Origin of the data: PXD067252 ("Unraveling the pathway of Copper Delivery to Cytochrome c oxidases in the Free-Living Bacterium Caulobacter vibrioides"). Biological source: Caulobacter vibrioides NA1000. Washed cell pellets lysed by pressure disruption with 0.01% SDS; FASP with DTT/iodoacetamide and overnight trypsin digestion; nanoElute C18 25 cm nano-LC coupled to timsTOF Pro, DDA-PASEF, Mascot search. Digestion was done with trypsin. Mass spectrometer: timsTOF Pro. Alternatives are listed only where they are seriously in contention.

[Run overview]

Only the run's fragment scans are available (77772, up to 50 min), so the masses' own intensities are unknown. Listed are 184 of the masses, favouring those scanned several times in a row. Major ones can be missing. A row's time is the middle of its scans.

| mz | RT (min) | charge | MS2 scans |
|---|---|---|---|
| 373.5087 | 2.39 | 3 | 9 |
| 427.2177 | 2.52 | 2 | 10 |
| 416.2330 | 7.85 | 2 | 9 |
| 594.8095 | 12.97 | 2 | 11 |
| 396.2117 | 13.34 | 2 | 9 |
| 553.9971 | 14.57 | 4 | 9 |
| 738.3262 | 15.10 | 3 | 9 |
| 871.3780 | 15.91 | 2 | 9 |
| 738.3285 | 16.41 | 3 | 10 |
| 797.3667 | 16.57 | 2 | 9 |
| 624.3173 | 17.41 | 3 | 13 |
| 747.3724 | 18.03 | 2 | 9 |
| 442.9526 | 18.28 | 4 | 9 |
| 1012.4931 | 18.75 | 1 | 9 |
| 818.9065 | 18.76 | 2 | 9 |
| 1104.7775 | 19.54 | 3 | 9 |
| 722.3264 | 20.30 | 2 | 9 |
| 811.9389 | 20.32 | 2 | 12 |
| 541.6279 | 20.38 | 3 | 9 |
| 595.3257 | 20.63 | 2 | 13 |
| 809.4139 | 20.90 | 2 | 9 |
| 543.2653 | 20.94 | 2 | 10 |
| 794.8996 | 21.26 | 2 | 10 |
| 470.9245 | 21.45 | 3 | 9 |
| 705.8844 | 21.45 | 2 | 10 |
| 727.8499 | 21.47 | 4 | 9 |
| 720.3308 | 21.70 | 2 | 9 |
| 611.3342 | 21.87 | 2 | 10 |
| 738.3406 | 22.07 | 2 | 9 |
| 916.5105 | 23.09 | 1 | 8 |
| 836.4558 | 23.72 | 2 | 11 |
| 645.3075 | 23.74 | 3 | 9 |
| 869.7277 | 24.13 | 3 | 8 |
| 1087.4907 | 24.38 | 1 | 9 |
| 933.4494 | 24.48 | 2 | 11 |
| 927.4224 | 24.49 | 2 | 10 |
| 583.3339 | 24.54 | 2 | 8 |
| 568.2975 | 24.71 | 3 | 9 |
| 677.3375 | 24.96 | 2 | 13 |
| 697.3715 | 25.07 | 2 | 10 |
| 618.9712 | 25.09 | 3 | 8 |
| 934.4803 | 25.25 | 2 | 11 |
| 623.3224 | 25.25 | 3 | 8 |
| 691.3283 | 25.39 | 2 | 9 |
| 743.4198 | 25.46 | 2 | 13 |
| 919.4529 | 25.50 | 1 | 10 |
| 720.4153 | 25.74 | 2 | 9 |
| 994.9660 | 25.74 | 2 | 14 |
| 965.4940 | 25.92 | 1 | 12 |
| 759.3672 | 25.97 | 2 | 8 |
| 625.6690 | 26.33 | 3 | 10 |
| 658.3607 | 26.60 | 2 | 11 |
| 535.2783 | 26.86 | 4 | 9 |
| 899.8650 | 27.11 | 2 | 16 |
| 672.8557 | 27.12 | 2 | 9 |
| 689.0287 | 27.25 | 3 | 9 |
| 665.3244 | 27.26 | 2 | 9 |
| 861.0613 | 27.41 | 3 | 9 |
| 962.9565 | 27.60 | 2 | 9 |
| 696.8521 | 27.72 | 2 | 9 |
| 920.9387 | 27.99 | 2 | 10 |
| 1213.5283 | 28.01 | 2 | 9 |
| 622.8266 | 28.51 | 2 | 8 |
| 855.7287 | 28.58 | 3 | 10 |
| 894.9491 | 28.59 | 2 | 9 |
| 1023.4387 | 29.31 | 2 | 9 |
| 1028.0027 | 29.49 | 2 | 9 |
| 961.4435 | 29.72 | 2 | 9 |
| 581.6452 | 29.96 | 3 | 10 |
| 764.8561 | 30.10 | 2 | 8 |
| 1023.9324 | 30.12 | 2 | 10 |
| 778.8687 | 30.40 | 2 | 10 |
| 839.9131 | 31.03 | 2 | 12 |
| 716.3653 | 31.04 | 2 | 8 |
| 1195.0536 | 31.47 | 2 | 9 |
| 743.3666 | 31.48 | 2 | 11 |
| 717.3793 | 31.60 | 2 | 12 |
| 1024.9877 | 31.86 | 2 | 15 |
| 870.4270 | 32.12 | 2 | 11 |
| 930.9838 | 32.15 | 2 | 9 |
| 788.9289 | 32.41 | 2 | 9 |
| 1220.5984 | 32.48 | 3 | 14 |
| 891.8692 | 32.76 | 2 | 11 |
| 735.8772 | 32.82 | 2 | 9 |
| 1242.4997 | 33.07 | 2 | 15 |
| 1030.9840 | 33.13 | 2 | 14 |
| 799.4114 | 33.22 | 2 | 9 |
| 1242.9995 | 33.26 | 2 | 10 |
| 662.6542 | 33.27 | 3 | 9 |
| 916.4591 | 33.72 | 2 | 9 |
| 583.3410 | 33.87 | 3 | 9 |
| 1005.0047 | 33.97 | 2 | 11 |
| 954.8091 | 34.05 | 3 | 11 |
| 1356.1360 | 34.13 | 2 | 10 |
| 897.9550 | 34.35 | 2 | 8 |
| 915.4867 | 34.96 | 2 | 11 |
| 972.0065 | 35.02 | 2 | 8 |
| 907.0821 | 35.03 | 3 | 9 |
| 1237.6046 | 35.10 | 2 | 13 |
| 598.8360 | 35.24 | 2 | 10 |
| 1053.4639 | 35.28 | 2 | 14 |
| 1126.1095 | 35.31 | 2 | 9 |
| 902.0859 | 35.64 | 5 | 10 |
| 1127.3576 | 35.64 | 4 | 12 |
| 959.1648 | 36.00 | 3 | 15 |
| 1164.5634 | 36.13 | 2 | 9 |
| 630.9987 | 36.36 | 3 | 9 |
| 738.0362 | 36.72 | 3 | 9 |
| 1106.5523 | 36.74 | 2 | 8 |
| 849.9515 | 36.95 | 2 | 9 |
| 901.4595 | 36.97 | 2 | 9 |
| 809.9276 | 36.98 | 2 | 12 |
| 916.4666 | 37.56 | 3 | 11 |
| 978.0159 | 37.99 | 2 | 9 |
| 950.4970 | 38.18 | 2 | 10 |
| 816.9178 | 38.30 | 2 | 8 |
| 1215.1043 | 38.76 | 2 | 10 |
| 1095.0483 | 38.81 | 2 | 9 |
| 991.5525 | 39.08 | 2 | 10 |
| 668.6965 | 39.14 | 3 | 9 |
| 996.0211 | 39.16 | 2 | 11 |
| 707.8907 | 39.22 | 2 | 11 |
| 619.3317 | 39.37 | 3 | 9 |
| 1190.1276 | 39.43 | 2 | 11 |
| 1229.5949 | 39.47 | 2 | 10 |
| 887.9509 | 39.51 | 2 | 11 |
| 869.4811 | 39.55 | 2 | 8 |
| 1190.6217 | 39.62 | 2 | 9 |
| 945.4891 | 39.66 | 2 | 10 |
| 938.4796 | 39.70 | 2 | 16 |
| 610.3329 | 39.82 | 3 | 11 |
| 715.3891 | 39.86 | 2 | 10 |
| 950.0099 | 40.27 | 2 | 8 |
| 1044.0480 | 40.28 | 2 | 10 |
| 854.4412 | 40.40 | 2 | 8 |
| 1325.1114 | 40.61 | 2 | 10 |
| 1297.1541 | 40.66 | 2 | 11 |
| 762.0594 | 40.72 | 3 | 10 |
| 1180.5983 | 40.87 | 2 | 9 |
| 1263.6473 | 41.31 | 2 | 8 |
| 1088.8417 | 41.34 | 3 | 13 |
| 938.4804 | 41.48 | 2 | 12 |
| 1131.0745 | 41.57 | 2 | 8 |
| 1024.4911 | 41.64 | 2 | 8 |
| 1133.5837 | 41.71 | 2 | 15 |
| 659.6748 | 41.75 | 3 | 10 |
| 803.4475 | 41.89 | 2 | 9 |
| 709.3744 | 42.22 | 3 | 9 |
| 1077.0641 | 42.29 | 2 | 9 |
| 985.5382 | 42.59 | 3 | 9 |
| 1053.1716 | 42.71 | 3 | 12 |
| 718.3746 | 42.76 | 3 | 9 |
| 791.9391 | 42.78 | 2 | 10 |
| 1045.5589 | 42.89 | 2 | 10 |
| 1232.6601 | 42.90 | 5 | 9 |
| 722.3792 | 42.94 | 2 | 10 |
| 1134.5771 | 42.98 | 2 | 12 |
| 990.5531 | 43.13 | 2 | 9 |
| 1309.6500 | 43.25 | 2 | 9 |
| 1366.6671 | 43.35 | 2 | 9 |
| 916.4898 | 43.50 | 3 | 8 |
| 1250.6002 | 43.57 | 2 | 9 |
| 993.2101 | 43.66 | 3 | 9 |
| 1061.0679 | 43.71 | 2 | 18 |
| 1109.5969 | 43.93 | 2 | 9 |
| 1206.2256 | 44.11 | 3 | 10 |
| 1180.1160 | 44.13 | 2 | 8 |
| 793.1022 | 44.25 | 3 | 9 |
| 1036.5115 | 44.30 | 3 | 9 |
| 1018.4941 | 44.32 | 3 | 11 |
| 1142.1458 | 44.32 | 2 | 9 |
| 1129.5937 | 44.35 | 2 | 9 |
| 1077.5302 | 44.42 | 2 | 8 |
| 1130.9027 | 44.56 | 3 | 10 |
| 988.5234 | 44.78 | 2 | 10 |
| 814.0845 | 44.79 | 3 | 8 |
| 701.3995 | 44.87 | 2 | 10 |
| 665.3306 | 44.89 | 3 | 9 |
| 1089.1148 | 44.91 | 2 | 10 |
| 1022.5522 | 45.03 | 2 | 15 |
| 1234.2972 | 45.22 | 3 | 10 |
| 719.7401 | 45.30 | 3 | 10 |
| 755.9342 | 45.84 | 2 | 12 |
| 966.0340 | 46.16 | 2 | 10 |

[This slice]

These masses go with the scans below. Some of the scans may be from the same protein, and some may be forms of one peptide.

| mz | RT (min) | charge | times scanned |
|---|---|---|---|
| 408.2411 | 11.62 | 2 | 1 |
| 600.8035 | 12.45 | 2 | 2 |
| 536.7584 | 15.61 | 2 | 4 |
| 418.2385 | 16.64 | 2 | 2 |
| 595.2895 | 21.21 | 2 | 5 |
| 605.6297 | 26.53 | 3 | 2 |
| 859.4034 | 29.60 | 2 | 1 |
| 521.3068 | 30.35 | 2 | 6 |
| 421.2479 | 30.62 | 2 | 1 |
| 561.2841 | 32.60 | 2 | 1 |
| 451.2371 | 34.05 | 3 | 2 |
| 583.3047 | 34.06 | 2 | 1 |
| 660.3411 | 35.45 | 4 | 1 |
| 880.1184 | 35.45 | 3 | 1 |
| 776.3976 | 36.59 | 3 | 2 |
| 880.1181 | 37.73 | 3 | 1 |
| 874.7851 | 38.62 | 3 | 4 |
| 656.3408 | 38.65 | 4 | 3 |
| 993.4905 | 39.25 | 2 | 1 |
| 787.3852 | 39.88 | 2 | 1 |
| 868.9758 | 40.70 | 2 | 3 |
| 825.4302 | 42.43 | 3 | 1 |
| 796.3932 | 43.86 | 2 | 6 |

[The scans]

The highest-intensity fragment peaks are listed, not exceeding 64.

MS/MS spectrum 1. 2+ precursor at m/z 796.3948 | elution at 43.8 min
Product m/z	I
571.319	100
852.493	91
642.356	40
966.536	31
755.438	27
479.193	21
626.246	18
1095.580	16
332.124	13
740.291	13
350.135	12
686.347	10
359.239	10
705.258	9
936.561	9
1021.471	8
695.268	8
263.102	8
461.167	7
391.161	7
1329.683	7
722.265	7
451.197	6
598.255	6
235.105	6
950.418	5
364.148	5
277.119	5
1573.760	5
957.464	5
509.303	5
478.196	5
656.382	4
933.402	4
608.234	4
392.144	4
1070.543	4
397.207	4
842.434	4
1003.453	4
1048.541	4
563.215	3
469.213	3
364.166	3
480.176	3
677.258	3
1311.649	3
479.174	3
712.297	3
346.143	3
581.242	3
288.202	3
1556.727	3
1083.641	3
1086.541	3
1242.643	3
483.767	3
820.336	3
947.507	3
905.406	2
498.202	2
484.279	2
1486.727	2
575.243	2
Best candidate: DFSFENPLAPDALR
Certainty: very strong, 99%
Could also be: -
Protein: Protein-export protein SecB (secB, B8GW20)
Explained peaks: 571.319 (y5) | 852.493 (y8) | 642.356 (y6) | 966.536 (y9) | 755.438 (y7) | 479.193 (b4-H2O) | 626.246 (b5) | 1095.580 (y10) | 332.124 (b3-H2O) | 740.291 (b6) | 350.135 (b3) | 359.239 (y3) | 1021.471 (b9) | 263.102 (b2) | 391.161 (internal FEN) | 1329.683 (y12) | 598.255 (a5) | 235.105 (a2) | 950.418 (b8) | 364.148 (internal SFE) | 277.119 (internal FE) | 478.196 (internal SFEN) | 933.402 (b8-NH3) | 608.234 (b5-H2O) | 397.207 (internal LAPD) | 1003.453 (b9-H2O) | 1311.649 (y12-H2O) | 712.297 (a6) | 288.202 (y2) | 1242.643 (y11) | 483.767 (y9++)

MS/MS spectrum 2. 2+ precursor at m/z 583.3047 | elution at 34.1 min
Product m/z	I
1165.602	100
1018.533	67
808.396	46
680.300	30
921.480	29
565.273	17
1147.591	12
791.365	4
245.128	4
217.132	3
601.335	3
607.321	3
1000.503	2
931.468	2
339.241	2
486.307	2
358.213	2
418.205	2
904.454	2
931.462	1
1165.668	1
Best candidate: FPIKDFNER
Certainty: very strong, 99%
Could also be: -
Protein: DNA-directed RNA polymerase subunit beta (rpoB, B8GZW7)
Explained peaks: 1165.602 (parent) | 1018.533 (y8) | 808.396 (y6) | 680.300 (y5) | 921.480 (y7) | 565.273 (y4) | 791.365 (y6-NH3) | 245.128 (b2) | 217.132 (a2) | 601.335 (b5) | 339.241 (internal PIK) | 486.307 (b4) | 358.213 (b3) | 418.205 (y3) | 904.454 (y7-NH3)

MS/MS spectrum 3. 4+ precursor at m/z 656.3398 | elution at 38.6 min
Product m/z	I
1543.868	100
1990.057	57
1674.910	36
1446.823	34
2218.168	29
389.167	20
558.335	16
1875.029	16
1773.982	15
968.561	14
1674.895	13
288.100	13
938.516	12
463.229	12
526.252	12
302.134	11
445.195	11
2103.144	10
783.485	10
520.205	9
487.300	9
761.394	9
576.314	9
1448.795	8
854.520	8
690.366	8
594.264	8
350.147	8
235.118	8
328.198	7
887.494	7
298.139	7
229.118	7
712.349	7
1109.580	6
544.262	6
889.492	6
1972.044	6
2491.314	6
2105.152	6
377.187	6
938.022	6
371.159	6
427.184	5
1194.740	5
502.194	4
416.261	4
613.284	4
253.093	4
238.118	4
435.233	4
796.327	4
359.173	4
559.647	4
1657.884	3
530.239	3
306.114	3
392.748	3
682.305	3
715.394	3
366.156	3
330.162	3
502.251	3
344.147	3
Best candidate: MSSVDIDTVMPHDLINAKPAAAAVR
Certainty: very strong, 99%
Could also be: -
Protein: DNA-directed RNA polymerase subunit beta (rpoB, B8GZW7)
Explained peaks: 1543.868 (y15) | 1990.057 (y19) | 1674.910 (y16) | 1446.823 (y14) | 2218.168 (y21) | 389.167 (internal SSVD) | 558.335 (y6) | 1875.029 (y18) | 1773.982 (y17) | 968.561 (y10) | 288.100 (b3-H2O) | 938.516 (y18++ isotope) | 463.229 (internal PHDL) | 302.134 (internal SVD) | 445.195 (internal DIDT) | 2103.144 (y20) | 783.485 (y8) | 520.205 (b5) | 487.300 (y5) | 576.314 (internal PHDLI) | 854.520 (y9) | 350.147 (internal PHD) | 235.118 (internal PH) | 328.198 (y7++) | 887.494 (y17++) | 229.118 (internal DI) | 1109.580 (y21++) | 1972.044 (y19-H2O) | 2491.314 (y24) | 938.022 (y18++) | 1194.740 (y12) | 502.194 (b5-H2O) | 416.261 (y4) | 253.093 (internal HD) | 1657.884 (y16-NH3) | 306.114 (b3) | 715.394 (y14-NH3++) | 344.147 (internal DID)

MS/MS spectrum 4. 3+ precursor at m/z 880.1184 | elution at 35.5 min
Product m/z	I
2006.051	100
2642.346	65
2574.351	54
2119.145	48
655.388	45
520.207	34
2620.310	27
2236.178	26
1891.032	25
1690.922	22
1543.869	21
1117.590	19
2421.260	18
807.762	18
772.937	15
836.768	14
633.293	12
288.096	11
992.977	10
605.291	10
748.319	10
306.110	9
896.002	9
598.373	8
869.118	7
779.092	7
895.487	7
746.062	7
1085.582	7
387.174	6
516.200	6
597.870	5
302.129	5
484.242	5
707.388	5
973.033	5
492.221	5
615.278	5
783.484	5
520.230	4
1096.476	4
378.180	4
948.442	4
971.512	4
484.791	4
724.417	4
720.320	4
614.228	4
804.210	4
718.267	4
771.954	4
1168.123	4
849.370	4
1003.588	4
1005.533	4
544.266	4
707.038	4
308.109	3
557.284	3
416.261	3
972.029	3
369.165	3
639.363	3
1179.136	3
Compared with scan 3, this peptide measures about 16.00 Da heavier. Recurring here: scan 3's b3, b5, y4, y8 and y15. Moved by the same mass, divided by the ion's charge: that scan's y16 to 1690.922, y17++ to 895.487, y18 to 1891.032, y19 to 2006.051, y20 to 2119.145.
Best candidate: MSSVDIDTVM[+15.9949]PHDLINAKPAAAAVR
Certainty: very strong, 99%
Could also be: -
Protein: DNA-directed RNA polymerase subunit beta (rpoB, B8GZW7)
Explained peaks: 2006.051 (y19) | 2119.145 (y20) | 655.388 (y7) | 520.207 (b5) | 1891.032 (y18) | 1690.922 (y16) | 1543.869 (y15) | 1117.590 (y21++) | 633.293 (b6) | 288.096 (b3-H2O) | 748.319 (b7) | 306.110 (b3) | 895.487 (y17++) | 1085.582 (y21-CH4SO++) | 387.174 (b4-H2O) | 597.870 (y12++) | 615.278 (b6-H2O) | 783.484 (y8) | 948.442 (b9) | 484.791 (y10++) | 720.320 (a7) | 849.370 (b8) | 416.261 (y4)

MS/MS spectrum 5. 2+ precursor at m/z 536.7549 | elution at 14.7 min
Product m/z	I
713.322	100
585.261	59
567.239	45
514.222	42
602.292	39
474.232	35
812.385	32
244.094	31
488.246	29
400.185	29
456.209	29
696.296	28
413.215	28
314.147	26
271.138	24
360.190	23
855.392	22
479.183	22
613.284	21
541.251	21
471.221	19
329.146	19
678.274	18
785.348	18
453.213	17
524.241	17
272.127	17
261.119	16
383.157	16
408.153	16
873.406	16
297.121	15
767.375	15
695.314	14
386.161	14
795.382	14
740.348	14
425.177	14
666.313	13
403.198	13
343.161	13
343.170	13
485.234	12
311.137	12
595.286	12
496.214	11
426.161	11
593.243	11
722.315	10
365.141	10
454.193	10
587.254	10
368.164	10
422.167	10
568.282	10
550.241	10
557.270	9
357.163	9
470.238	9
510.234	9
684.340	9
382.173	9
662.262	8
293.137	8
Best candidate: AQAEGQQVGNA
Certainty: very strong, 99%
Could also be: -
Protein: Protein-export protein SecB (secB, B8GW20)
Explained peaks: 713.322 (b7) | 585.261 (b6) | 812.385 (b8) | 244.094 (y3-NH3) | 488.246 (y5) | 400.185 (b4) | 696.296 (b7-NH3) | 413.215 (internal GQQV) | 314.147 (internal GQQ) | 271.138 (b3) | 360.190 (y4) | 855.392 (y9-H2O) | 471.221 (y5-NH3) | 329.146 (internal QAE) | 785.348 (y8-NH3) | 261.119 (y3) | 383.157 (b4-NH3) | 873.406 (y9) | 695.314 (b7-H2O) | 343.161 (y4-NH3) | 311.137 (internal QAE-H2O) | 557.270 (a6) | 382.173 (b4-H2O)

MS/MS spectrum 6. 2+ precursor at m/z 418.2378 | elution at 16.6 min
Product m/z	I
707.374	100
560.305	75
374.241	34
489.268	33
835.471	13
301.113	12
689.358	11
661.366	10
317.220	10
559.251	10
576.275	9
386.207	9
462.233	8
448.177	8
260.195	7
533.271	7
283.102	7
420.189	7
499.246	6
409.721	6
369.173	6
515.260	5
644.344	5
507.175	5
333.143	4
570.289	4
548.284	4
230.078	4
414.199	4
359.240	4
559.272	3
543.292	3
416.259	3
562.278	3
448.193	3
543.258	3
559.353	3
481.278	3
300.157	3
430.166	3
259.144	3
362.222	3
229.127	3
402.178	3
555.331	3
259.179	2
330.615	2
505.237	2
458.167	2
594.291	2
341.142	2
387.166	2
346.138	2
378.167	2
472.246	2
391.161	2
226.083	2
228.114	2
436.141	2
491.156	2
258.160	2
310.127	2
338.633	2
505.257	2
Best candidate: KFADGGLK
Certainty: very strong, 99%
Could also be: -
Protein: DNA-directed RNA polymerase subunit beta (rpoB, B8GZW7)
Explained peaks: 707.374 (y7) | 560.305 (y6) | 374.241 (y4) | 489.268 (y5) | 835.471 (parent) | 301.113 (internal ADGG) | 689.358 (b7) | 661.366 (a7) | 317.220 (y3) | 559.251 (b6-NH3) | 576.275 (b6) | 462.233 (b4) | 260.195 (y2) | 409.721 (parent-NH3++) | 548.284 (a6) | 230.078 (internal DGG) | 259.144 (b2-NH3) | 472.246 (y5-NH3) | 391.161 (internal FADG) | 258.160 (b2-H2O)

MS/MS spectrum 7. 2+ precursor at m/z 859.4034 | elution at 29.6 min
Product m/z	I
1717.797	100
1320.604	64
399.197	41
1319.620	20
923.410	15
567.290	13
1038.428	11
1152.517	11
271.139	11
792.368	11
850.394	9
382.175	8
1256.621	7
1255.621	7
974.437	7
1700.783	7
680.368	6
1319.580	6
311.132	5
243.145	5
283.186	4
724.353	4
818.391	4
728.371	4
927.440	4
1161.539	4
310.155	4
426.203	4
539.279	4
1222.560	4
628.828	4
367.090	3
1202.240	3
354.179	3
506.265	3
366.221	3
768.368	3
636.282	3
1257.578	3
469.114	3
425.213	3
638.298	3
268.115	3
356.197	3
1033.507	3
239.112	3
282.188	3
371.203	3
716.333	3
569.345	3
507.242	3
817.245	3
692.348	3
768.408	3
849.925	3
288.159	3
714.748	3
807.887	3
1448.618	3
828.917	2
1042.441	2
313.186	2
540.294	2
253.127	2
Best candidate: AGAAQPAIDMGVEM[+15.9949]NAR
Certainty: very strong, 99%
Could also be: -
Protein: Protein-export protein SecB (secB, B8GW20)
Explained peaks: 1717.797 (parent) | 399.197 (b5) | 1319.620 (y12) | 923.410 (y8) | 567.290 (b7) | 1038.428 (y9) | 271.139 (b4) | 792.368 (y7) | 850.394 (parent-H2O++) | 382.175 (b5-NH3) | 1256.621 (y12-CH4SO isotope) | 1255.621 (y12-CH4SO) | 974.437 (y9-CH4SO) | 680.368 (b8) | 243.145 (a4) | 728.371 (y7-CH4SO) | 1222.560 (y11) | 636.282 (y5) | 371.203 (a5) | 507.242 (y4) | 253.127 (b4-H2O)

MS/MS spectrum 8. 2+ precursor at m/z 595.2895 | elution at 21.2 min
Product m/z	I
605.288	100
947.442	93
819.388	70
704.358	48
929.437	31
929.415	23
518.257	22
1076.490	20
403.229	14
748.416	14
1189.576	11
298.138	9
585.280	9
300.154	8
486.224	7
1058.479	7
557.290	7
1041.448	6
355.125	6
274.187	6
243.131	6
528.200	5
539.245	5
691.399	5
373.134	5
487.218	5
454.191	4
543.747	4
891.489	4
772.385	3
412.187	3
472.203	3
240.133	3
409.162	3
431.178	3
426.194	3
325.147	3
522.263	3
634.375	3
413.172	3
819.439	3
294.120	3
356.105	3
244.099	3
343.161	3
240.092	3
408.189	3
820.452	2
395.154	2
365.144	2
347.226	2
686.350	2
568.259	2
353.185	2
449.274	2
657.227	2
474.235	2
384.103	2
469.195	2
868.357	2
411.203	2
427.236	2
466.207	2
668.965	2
Best candidate: LEQDVSDEVR
Certainty: very strong, 99%
Could also be: -
Protein: DNA-directed RNA polymerase subunit beta (rpoB, B8GZW7)
Explained peaks: 605.288 (y5) | 947.442 (y8) | 819.388 (y7) | 704.358 (y6) | 929.437 (y8-H2O) | 518.257 (y4) | 1076.490 (y9) | 403.229 (y3) | 1189.576 (parent) | 585.280 (b5) | 486.224 (b4) | 1058.479 (y9-H2O) | 557.290 (a5) | 355.125 (internal EQD-H2O) | 274.187 (y2) | 243.131 (b2) | 373.134 (internal EQD) | 472.203 (internal EQDV) | 431.178 (internal VSDE) | 343.161 (internal QDV) | 686.350 (y6-H2O) | 568.259 (b5-NH3) | 353.185 (b3-H2O) | 469.195 (b4-NH3)
Further peaks fit a co-eluting peptide: AVEAAGGSVTVTK [z=2] - 300.154 (b3) | 347.226 (y3) | 634.375 (y6) | 691.399 (y7) | 748.416 (y8)

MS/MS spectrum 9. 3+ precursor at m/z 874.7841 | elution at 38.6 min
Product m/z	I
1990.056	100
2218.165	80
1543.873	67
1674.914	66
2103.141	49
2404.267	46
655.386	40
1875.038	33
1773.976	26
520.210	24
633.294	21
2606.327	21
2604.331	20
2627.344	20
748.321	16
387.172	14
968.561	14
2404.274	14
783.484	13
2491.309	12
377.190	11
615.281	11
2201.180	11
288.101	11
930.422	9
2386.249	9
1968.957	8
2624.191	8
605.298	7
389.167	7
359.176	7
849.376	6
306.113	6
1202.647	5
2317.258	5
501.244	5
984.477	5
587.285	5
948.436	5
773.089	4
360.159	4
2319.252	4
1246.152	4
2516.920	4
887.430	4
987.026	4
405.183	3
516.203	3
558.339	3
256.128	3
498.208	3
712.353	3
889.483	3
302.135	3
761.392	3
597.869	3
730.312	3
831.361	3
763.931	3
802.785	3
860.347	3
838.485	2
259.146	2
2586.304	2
The same neutral mass as scan 3, at another charge and at about the same time. Shared peaks include scan 3's y15, y16, y17, y18, y19, y20, y21 and y24.
Best candidate: MSSVDIDTVMPHDLINAKPAAAAVR
Certainty: very strong, 99%
Could also be: -
Protein: DNA-directed RNA polymerase subunit beta (rpoB, B8GZW7)
Explained peaks: 1990.056 (y19) | 2218.165 (y21) | 1543.873 (y15) | 1674.914 (y16) | 2103.141 (y20) | 2404.267 (y23) | 655.386 (y7) | 1875.038 (y18) | 1773.976 (y17) | 520.210 (b5) | 633.294 (b6) | 748.321 (b7) | 387.172 (b4-H2O) | 968.561 (y10) | 783.484 (y8) | 2491.309 (y24) | 615.281 (b6-H2O) | 288.101 (b3-H2O) | 930.422 (b9-H2O) | 2386.249 (y23-H2O) | 605.298 (a6) | 389.167 (internal SSVD) | 849.376 (b8) | 306.113 (b3) | 1202.647 (y23++) | 2317.258 (y22) | 984.477 (b18++) | 948.436 (b9) | 773.089 (y22+++) | 1246.152 (y24++) | 987.026 (y19-NH3++) | 405.183 (b4) | 558.339 (y6) | 302.135 (internal SVD) | 597.869 (y12++) | 730.312 (b7-H2O) | 831.361 (b8-H2O) | 763.931 (y15-NH3++)

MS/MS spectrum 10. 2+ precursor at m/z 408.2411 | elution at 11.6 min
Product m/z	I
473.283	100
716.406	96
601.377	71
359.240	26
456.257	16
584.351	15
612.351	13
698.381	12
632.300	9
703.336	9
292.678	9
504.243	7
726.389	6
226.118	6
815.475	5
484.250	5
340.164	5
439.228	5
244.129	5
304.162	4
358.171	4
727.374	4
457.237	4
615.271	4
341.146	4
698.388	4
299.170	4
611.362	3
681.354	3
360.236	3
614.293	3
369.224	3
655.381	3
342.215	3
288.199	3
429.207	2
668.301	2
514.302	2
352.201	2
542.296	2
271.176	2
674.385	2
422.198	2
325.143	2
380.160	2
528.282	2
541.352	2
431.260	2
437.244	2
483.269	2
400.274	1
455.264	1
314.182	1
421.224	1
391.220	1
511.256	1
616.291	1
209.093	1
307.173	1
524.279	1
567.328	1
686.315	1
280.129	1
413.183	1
Best candidate: VDKNAIR
Certainty: very strong, 99%
Could also be: -
Protein: DNA-directed RNA polymerase subunit beta (rpoB, B8GZW7)
Explained peaks: 473.283 (y4) | 716.406 (y6) | 601.377 (y5) | 359.240 (y3) | 456.257 (y4-NH3) | 584.351 (y5-NH3) | 292.678 (y5-NH3++) | 815.475 (parent) | 439.228 (b4-H2O) | 244.129 (internal DK) | 358.171 (internal DKN) | 457.237 (b4) | 698.388 (y6-H2O) | 299.170 (internal NAI) | 342.215 (y3-NH3) | 288.199 (y2) | 429.207 (internal DKNA) | 271.176 (y2-NH3) | 528.282 (b5) | 314.182 (internal KNA) | 511.256 (b5-NH3)

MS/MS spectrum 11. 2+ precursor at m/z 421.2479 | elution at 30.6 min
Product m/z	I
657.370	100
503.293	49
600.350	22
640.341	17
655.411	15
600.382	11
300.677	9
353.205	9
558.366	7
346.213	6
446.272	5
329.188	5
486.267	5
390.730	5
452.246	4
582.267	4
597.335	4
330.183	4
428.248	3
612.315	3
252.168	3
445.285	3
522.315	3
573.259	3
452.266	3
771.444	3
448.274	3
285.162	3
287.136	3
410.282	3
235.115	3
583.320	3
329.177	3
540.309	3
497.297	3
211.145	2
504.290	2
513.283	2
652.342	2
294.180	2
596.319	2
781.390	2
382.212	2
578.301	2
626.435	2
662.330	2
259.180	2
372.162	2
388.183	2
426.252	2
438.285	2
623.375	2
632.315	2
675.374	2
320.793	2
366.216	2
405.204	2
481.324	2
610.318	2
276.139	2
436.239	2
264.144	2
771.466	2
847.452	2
Best candidate: ALGPGGLTR
Certainty: very strong, 99%
Could also be: -
Protein: DNA-directed RNA polymerase subunit beta (rpoB, B8GZW7)
Explained peaks: 657.370 (y7) | 503.293 (y5) | 600.350 (y6) | 640.341 (y7-NH3) | 300.677 (y6++) | 446.272 (y4) | 329.188 (y7++) | 486.267 (y5-NH3) | 583.320 (y6-NH3)

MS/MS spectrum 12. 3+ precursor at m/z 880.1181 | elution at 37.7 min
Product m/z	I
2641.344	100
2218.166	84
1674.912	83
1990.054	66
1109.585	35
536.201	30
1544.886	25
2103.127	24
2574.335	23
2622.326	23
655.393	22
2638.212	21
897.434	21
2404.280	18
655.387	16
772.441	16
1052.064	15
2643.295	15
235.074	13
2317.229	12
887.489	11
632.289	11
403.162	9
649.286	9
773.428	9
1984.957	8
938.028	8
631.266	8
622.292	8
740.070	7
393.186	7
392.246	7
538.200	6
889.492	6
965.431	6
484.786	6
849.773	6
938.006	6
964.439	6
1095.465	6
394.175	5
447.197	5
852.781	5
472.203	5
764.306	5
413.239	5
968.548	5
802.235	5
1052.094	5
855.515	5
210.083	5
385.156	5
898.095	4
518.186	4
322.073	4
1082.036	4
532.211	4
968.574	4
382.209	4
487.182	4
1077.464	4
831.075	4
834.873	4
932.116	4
Relative to scan 9, the neutral mass is about 16.00 Da heavier. The peaks in common include that scan's y7, y10, y16, y19, y20, y21, y22 and y23. Moved by the same mass: scan 9's b5 to 536.201, b6 to 649.286, b7 to 764.306, b9 to 964.439.
Best candidate: M[+15.9949]SSVDIDTVMPHDLINAKPAAAAVR
Certainty: very strong, 99%
Could also be: -
Protein: DNA-directed RNA polymerase subunit beta (rpoB, B8GZW7)
Explained peaks: 2218.166 (y21) | 1674.912 (y16) | 1990.054 (y19) | 1109.585 (y21++) | 536.201 (b5) | 2103.127 (y20) | 2404.280 (y23) | 655.387 (y7) | 772.441 (y15++) | 1052.064 (y20++) | 235.074 (b2) | 2317.229 (y22) | 887.489 (y17++) | 403.162 (b4-H2O) | 649.286 (b6) | 938.028 (y18++) | 631.266 (b6-H2O) | 392.246 (y8++) | 484.786 (y10++) | 964.439 (b9) | 1095.465 (b10) | 472.203 (b5-CH4SO) | 764.306 (b7) | 518.186 (b5-H2O) | 968.574 (y10) | 382.209 (internal PAAAA) | 1077.464 (b10-H2O)

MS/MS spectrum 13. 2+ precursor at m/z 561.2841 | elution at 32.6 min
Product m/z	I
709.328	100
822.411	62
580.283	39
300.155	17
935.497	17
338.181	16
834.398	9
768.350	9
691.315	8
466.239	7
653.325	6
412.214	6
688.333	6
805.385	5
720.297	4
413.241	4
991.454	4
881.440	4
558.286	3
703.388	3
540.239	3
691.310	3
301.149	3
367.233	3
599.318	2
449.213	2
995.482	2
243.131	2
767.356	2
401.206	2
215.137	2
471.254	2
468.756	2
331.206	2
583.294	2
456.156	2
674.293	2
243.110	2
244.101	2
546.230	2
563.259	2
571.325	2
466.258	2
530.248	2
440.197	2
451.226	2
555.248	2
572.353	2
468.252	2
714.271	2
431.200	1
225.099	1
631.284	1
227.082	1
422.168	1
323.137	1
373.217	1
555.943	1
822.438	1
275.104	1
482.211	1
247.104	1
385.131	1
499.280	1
Best candidate: GELLENQYR
Certainty: very strong, 99%
Could also be: -
Protein: DNA-directed RNA polymerase subunit beta (rpoB, B8GZW7)
Explained peaks: 709.328 (y5) | 822.411 (y6) | 580.283 (y4) | 300.155 (b3) | 935.497 (y7) | 338.181 (y2) | 691.315 (y5-H2O) | 466.239 (y3) | 805.385 (y6-NH3) | 413.241 (b4) | 449.213 (y3-NH3) | 767.356 (b7-NH3) | 243.110 (internal NQ) | 563.259 (y4-NH3) | 468.252 (y7++)

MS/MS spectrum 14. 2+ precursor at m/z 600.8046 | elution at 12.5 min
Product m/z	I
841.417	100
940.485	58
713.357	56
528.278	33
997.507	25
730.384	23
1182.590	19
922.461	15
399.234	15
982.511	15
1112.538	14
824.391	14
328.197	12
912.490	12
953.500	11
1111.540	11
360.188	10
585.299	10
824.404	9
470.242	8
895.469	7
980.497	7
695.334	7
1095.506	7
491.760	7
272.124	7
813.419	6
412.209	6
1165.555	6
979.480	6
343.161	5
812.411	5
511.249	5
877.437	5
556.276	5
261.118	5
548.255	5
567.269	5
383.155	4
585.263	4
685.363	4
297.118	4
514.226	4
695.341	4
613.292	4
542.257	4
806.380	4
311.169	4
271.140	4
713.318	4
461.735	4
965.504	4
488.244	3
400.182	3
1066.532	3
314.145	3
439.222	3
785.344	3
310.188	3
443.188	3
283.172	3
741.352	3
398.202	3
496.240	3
Relative to scan 5, the neutral mass is about 128.10 Da heavier. Shared peaks include scan 5's y3, y4 and y5. Moved by the same mass: that scan's b3 to 399.234 (b4 here), b4 to 528.278 (b5 here), b6 to 713.357 (b7 here), b7 to 841.417 (b8 here), b8 to 940.485 (b9 here).
Best candidate: KAQAEGQQVGNA
Certainty: very strong, 99%
Could also be: -
Protein: Protein-export protein SecB (secB, B8GW20)
Explained peaks: 841.417 (b8) | 940.485 (b9) | 713.357 (b7) | 528.278 (b5) | 997.507 (b10) | 399.234 (b4) | 1112.538 (b11 isotope) | 824.391 (b8-NH3) | 328.197 (b3) | 912.490 (a9) | 1111.540 (b11) | 360.188 (y4) | 585.299 (b6) | 813.419 (a8) | 412.209 (b8-H2O++) | 343.161 (y4-NH3) | 511.249 (b5-NH3) | 556.276 (b11++) | 261.118 (y3) | 685.363 (a7) | 695.341 (b7-H2O) | 311.169 (b3-NH3) | 271.140 (internal AQA) | 461.735 (b9-H2O++) | 488.244 (y5) | 400.182 (internal AQAE) | 314.145 (internal GQQ) | 785.344 (y8-NH3) | 310.188 (b3-H2O) | 443.188 (internal EGQQ)

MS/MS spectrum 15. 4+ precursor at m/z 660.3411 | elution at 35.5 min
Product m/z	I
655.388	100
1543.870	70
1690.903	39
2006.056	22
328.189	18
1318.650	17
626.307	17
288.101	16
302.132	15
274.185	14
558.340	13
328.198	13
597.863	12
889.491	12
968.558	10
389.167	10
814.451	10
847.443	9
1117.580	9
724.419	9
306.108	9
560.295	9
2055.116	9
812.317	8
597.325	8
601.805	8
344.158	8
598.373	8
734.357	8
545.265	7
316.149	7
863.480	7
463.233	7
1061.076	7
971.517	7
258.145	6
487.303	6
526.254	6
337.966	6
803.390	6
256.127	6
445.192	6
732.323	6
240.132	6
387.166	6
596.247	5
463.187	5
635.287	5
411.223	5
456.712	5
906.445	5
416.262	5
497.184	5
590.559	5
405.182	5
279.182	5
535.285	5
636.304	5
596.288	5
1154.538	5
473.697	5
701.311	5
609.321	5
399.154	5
The same neutral mass as scan 4, at another charge and at about the same time. Recurring here: that scan's b3, y4, y7, y12++, y15, y16, y19 and y21++.
Best candidate: MSSVDIDTVM[+15.9949]PHDLINAKPAAAAVR
Certainty: very strong, 99%
Could also be: -
Protein: DNA-directed RNA polymerase subunit beta (rpoB, B8GZW7)
Explained peaks: 655.388 (y7) | 1543.870 (y15) | 1690.903 (y16) | 2006.056 (y19) | 288.101 (b3-H2O) | 302.132 (internal SVD) | 274.185 (y2) | 558.340 (y6) | 328.198 (y7++) | 597.863 (y12++) | 968.558 (y10) | 389.167 (internal SSVD) | 1117.580 (y21++) | 306.108 (b3) | 597.325 (y17+++) | 316.149 (internal DTV) | 487.303 (y5) | 445.192 (internal DIDT) | 240.132 (internal PAA) | 387.166 (b4-H2O) | 463.187 (internal DTVM[+15.9949]) | 416.262 (y4) | 497.184 (internal M[+15.9949]PHD) | 405.182 (b4)

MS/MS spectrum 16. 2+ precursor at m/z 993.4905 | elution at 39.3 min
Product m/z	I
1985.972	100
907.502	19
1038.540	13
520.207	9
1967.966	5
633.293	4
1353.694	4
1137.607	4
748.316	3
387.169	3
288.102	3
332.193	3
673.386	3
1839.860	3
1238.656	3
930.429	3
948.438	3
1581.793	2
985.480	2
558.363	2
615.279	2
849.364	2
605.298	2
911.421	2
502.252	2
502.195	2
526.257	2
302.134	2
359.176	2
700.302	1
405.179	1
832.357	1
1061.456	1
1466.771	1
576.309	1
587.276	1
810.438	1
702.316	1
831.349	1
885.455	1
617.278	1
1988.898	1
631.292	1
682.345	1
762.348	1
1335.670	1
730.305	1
Compared with scan 3, this peptide measures about 636.36 Da lighter. Recurring here: scan 3's b5. Moved by the same mass: that scan's y10 to 332.193 (y3 here), y12 to 558.363 (y5 here), y15 to 907.502 (y8 here), y16 to 1038.540 (y9 here), y17 to 1137.607 (y10 here).
Best candidate: MSSVDIDTVMPHDLINAK
Certainty: very strong, 99%
Could also be: -
Protein: DNA-directed RNA polymerase subunit beta (rpoB, B8GZW7)
Explained peaks: 1985.972 (parent) | 907.502 (y8) | 1038.540 (y9) | 520.207 (b5) | 633.293 (b6) | 1353.694 (y12) | 1137.607 (y10) | 748.316 (b7) | 387.169 (b4-H2O) | 288.102 (b3-H2O) | 332.193 (y3) | 673.386 (y6) | 1839.860 (b17) | 1238.656 (y11) | 930.429 (b9-H2O) | 948.438 (b9) | 1581.793 (y14) | 558.363 (y5) | 615.279 (b6-H2O) | 849.364 (b8) | 605.298 (a6) | 911.421 (b17-H2O++) | 502.195 (b5-H2O) | 302.134 (internal SVD) | 405.179 (b4) | 1061.456 (b10-H2O) | 1466.771 (y13) | 810.438 (y7) | 831.349 (b8-H2O) | 762.348 (b14-H2O++) | 1335.670 (y12-H2O) | 730.305 (b7-H2O)

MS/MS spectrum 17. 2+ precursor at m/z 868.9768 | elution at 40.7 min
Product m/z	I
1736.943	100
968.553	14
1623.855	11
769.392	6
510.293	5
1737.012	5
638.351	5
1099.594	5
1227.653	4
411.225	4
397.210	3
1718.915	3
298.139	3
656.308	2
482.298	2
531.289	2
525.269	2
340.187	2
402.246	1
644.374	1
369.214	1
Best candidate: IPEAVQMPNLIEVQR
Certainty: very strong, 99%
Could also be: -
Protein: DNA-directed RNA polymerase subunit beta (rpoB, B8GZW7)
Explained peaks: 1736.943 (parent) | 968.553 (y8) | 1623.855 (y14) | 769.392 (b7) | 510.293 (b5) | 638.351 (b6) | 1099.594 (y9) | 1227.653 (y10) | 411.225 (b4) | 397.210 (internal PEAV) | 298.139 (internal PEA) | 656.308 (internal PEAVQM) | 482.298 (a5) | 531.289 (y4) | 525.269 (internal PEAVQ) | 340.187 (b3) | 402.246 (y3) | 644.374 (y5)

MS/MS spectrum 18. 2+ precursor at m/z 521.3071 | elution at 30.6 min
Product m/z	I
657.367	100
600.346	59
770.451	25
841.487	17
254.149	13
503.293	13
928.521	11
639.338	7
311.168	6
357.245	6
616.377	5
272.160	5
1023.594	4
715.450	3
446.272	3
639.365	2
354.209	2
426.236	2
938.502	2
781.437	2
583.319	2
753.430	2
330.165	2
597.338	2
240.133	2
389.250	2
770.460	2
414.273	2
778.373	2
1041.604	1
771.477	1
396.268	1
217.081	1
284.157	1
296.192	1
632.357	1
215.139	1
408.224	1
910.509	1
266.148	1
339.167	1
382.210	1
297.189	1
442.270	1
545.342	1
Against scan 11, the neutral mass is about 200.12 Da heavier. The peaks in common include scan 11's y4, y5, y6 and y7.
Best candidate: LSALGPGGLTR
Certainty: very strong, 99%
Could also be: -
Protein: DNA-directed RNA polymerase subunit beta (rpoB, B8GZW7)
Explained peaks: 657.367 (y7) | 600.346 (y6) | 770.451 (y8) | 841.487 (y9) | 254.149 (b3-H2O) | 503.293 (y5) | 928.521 (y10) | 272.160 (b3) | 446.272 (y4) | 426.236 (internal PGGLT) | 583.319 (y6-NH3) | 753.430 (y8-NH3) | 389.250 (y3) | 414.273 (a5) | 1041.604 (parent) | 215.139 (internal LT) | 910.509 (y10-H2O) | 442.270 (b5)

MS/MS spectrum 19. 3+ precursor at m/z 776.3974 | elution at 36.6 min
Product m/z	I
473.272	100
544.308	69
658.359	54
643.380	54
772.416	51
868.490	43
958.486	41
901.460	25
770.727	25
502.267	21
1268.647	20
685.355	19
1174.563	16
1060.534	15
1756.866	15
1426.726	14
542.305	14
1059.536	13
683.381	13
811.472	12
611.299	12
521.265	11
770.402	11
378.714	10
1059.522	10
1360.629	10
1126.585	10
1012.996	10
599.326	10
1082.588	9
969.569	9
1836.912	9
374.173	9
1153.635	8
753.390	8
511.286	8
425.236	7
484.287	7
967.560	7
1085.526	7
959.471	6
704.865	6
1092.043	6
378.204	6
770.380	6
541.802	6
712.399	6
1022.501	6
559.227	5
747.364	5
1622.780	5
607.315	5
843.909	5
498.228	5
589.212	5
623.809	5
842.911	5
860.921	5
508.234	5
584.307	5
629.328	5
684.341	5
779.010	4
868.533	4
Best candidate: GVKPEFPLVDADTGEEVAPAGTK
Certainty: very strong, 99%
Could also be: -
Protein: DNA-directed RNA polymerase subunit beta (rpoB, B8GZW7)
Explained peaks: 473.272 (y5) | 544.308 (y6) | 658.359 (b6) | 643.380 (y7) | 772.416 (y8) | 868.490 (b8) | 958.486 (y10) | 901.460 (y9) | 770.727 (parent-NH3+++) | 502.267 (internal KPEF) | 1268.647 (b12) | 685.355 (b13++) | 1174.563 (y12) | 1060.534 (y11 isotope) | 1426.726 (b14) | 1059.536 (y11) | 683.381 (internal PEFPLV) | 521.265 (y11-H2O++) | 770.402 (parent-H2O+++) | 1360.629 (y14) | 1126.585 (y22-H2O++) | 1012.996 (y20-H2O++) | 1082.588 (b10) | 1836.912 (b18-H2O) | 374.173 (internal PEF) | 1153.635 (b11) | 511.286 (b5) | 484.287 (b9++) | 967.560 (b9) | 704.865 (b14-H2O++) | 378.204 (b7++) | 541.802 (b10++) | 842.911 (b16++) | 584.307 (internal PEFPL)

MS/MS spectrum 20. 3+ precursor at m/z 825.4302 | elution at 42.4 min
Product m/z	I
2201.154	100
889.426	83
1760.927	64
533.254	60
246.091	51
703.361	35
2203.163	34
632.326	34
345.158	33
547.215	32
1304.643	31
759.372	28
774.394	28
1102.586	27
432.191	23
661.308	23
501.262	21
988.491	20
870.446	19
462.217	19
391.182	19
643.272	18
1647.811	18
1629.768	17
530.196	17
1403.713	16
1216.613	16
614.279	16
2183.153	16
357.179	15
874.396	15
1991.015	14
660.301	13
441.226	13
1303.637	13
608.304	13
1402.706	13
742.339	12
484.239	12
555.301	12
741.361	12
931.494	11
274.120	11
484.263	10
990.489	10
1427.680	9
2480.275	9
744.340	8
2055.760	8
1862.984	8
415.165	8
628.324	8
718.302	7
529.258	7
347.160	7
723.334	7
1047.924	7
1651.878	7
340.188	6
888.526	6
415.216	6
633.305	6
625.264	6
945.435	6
Best candidate: IC[+57.0215]PIETPEGPNIGLIN[+0.9840]SLATHAR
Certainty: moderate, 70%
Could also be: -
Protein: DNA-directed RNA polymerase subunit beta (rpoB, B8GZW7), if the peptide is right
Explained peaks: 2201.154 (y21) | 1760.927 (y17) | 870.446 (y8) | 2183.153 (y21-H2O) | 1991.015 (b19) | 1303.637 (b12-H2O) | 608.304 (internal PEGPNI) | 555.301 (y5) | 931.494 (y18++) | 274.120 (b2) | 484.263 (b4) | 340.188 (internal PIE)

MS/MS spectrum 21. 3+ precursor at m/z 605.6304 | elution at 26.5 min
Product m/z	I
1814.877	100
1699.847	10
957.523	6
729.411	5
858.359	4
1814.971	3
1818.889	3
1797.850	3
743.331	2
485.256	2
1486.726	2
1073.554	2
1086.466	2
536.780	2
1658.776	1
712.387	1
Best candidate: DGRGEIDDIDNLGNRR
Certainty: strong, 90%
Could also be: -
Protein: DNA-directed RNA polymerase subunit beta (rpoB, B8GZW7)
Explained peaks: 1814.877 (parent) | 1699.847 (y15) | 957.523 (y8) | 729.411 (y6) | 858.359 (b8) | 743.331 (b7) | 485.256 (y4-NH3) | 1486.726 (y13) | 1086.466 (b10) | 536.780 (y9++) | 712.387 (y6-NH3)

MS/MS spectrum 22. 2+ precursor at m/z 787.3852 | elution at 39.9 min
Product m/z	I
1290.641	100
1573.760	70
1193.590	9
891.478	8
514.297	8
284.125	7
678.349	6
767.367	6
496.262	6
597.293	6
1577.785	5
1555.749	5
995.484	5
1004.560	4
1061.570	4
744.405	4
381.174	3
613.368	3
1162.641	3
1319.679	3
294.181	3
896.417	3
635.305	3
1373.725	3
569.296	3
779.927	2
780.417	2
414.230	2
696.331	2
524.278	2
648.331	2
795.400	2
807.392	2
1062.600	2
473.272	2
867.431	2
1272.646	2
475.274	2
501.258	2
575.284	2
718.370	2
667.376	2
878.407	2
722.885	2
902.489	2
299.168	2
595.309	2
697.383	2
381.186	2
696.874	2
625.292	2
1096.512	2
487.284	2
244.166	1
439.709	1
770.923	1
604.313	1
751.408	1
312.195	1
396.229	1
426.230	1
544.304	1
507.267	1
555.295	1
Best candidate: PGEPPTVEAAEAMFK
Certainty: very strong, 99%
Could also be: -
Protein: DNA-directed RNA polymerase subunit beta (rpoB, B8GZW7)
Explained peaks: 1290.641 (y12) | 1573.760 (parent) | 1193.590 (y11) | 284.125 (b3) | 678.349 (b7) | 767.367 (y7) | 496.262 (y4) | 597.293 (y11++) | 995.484 (y9) | 381.174 (b4) | 294.181 (y2) | 896.417 (y8) | 569.296 (internal PTVEAA) | 696.331 (y6) | 807.392 (b8) | 1272.646 (y12-H2O) | 878.407 (y8-H2O) | 595.309 (internal PPTVEA) | 625.292 (y5) | 439.709 (y8-H2O++)

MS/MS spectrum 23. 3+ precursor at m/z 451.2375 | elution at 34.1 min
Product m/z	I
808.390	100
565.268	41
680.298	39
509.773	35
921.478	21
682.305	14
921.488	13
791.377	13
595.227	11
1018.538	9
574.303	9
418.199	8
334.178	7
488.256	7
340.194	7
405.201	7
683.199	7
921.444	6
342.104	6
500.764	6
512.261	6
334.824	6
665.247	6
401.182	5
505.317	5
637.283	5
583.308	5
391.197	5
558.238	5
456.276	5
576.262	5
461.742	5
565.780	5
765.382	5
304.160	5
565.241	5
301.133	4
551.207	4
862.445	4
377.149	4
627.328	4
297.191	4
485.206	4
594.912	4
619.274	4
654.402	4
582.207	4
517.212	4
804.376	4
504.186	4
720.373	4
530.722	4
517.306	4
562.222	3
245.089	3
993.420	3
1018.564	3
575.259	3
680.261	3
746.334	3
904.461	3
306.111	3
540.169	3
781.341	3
Against scan 2, this peptide measures about 186.10 Da heavier. The peaks in common include that scan's y3, y4, y5, y6, y7 and y8.
Best candidate: SVFPIKDFNER
Certainty: very strong, 99%
Could also be: -
Protein: DNA-directed RNA polymerase subunit beta (rpoB, B8GZW7)
Explained peaks: 808.390 (y6) | 565.268 (y4) | 680.298 (y5) | 509.773 (y8++) | 921.478 (y7) | 791.377 (y6-NH3) | 1018.538 (y8) | 574.303 (y9-H2O++) | 418.199 (y3) | 334.178 (b3) | 500.764 (y8-H2O++) | 401.182 (y3-NH3) | 583.308 (y9++) | 391.197 (internal KDF) | 304.160 (y2) | 654.402 (b6-H2O) | 904.461 (y7-NH3)

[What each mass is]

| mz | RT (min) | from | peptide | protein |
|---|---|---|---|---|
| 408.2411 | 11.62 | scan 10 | VDKNAIR | rpoB |
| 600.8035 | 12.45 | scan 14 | KAQAEGQQVGNA | secB |
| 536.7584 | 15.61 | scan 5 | AQAEGQQVGNA | secB |
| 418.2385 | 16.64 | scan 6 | KFADGGLK | rpoB |
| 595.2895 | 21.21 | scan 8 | LEQDVSDEVR | rpoB |
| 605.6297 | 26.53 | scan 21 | DGRGEIDDIDNLGNRR | rpoB |
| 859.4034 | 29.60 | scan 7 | AGAAQPAIDMGVEM[+15.9949]NAR | secB |
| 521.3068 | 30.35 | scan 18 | LSALGPGGLTR | rpoB |
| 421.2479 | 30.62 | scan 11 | ALGPGGLTR | rpoB |
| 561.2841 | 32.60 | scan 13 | GELLENQYR | rpoB |
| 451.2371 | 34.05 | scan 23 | SVFPIKDFNER | rpoB |
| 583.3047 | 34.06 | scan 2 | FPIKDFNER | rpoB |
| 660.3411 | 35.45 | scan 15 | MSSVDIDTVM[+15.9949]PHDLINAKPAAAAVR | rpoB |
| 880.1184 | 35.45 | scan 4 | MSSVDIDTVM[+15.9949]PHDLINAKPAAAAVR | rpoB |
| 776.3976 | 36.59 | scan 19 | GVKPEFPLVDADTGEEVAPAGTK | rpoB |
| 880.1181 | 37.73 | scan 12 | M[+15.9949]SSVDIDTVMPHDLINAKPAAAAVR | rpoB |
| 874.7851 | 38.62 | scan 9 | MSSVDIDTVMPHDLINAKPAAAAVR | rpoB |
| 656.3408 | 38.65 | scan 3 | MSSVDIDTVMPHDLINAKPAAAAVR | rpoB |
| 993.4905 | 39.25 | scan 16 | MSSVDIDTVMPHDLINAK | rpoB |
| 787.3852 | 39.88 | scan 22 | PGEPPTVEAAEAMFK | rpoB |
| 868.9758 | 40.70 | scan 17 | IPEAVQMPNLIEVQR | rpoB |
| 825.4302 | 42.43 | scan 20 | IC[+57.0215]PIETPEGPNIGLIN[+0.9840]SLATHAR (uncertain) | rpoB, if the peptide is right |
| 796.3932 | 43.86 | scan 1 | DFSFENPLAPDALR | secB |

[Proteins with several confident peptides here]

- Scans 1, 5, 7 and 14: 4 peptides of Protein-export protein SecB (secB, B8GW20). These scans cover residues 30-60 and 152-163 of its 163 residues.
- Scans 2, 3, 4, 6, 8, 9, 10, 11, 12, 13, 15, 16, 17, 18, 19, 21, 22 and 23: 14 peptides of DNA-directed RNA polymerase subunit beta (rpoB, B8GZW7). These scans cover residues 18-32, 59-69, 254-276, 284-291, 361-367, 380-394, 417-426, 445-460, 465-473, 487-511 and 538-548 of its 1356 residues. Scan 20 may belong here too.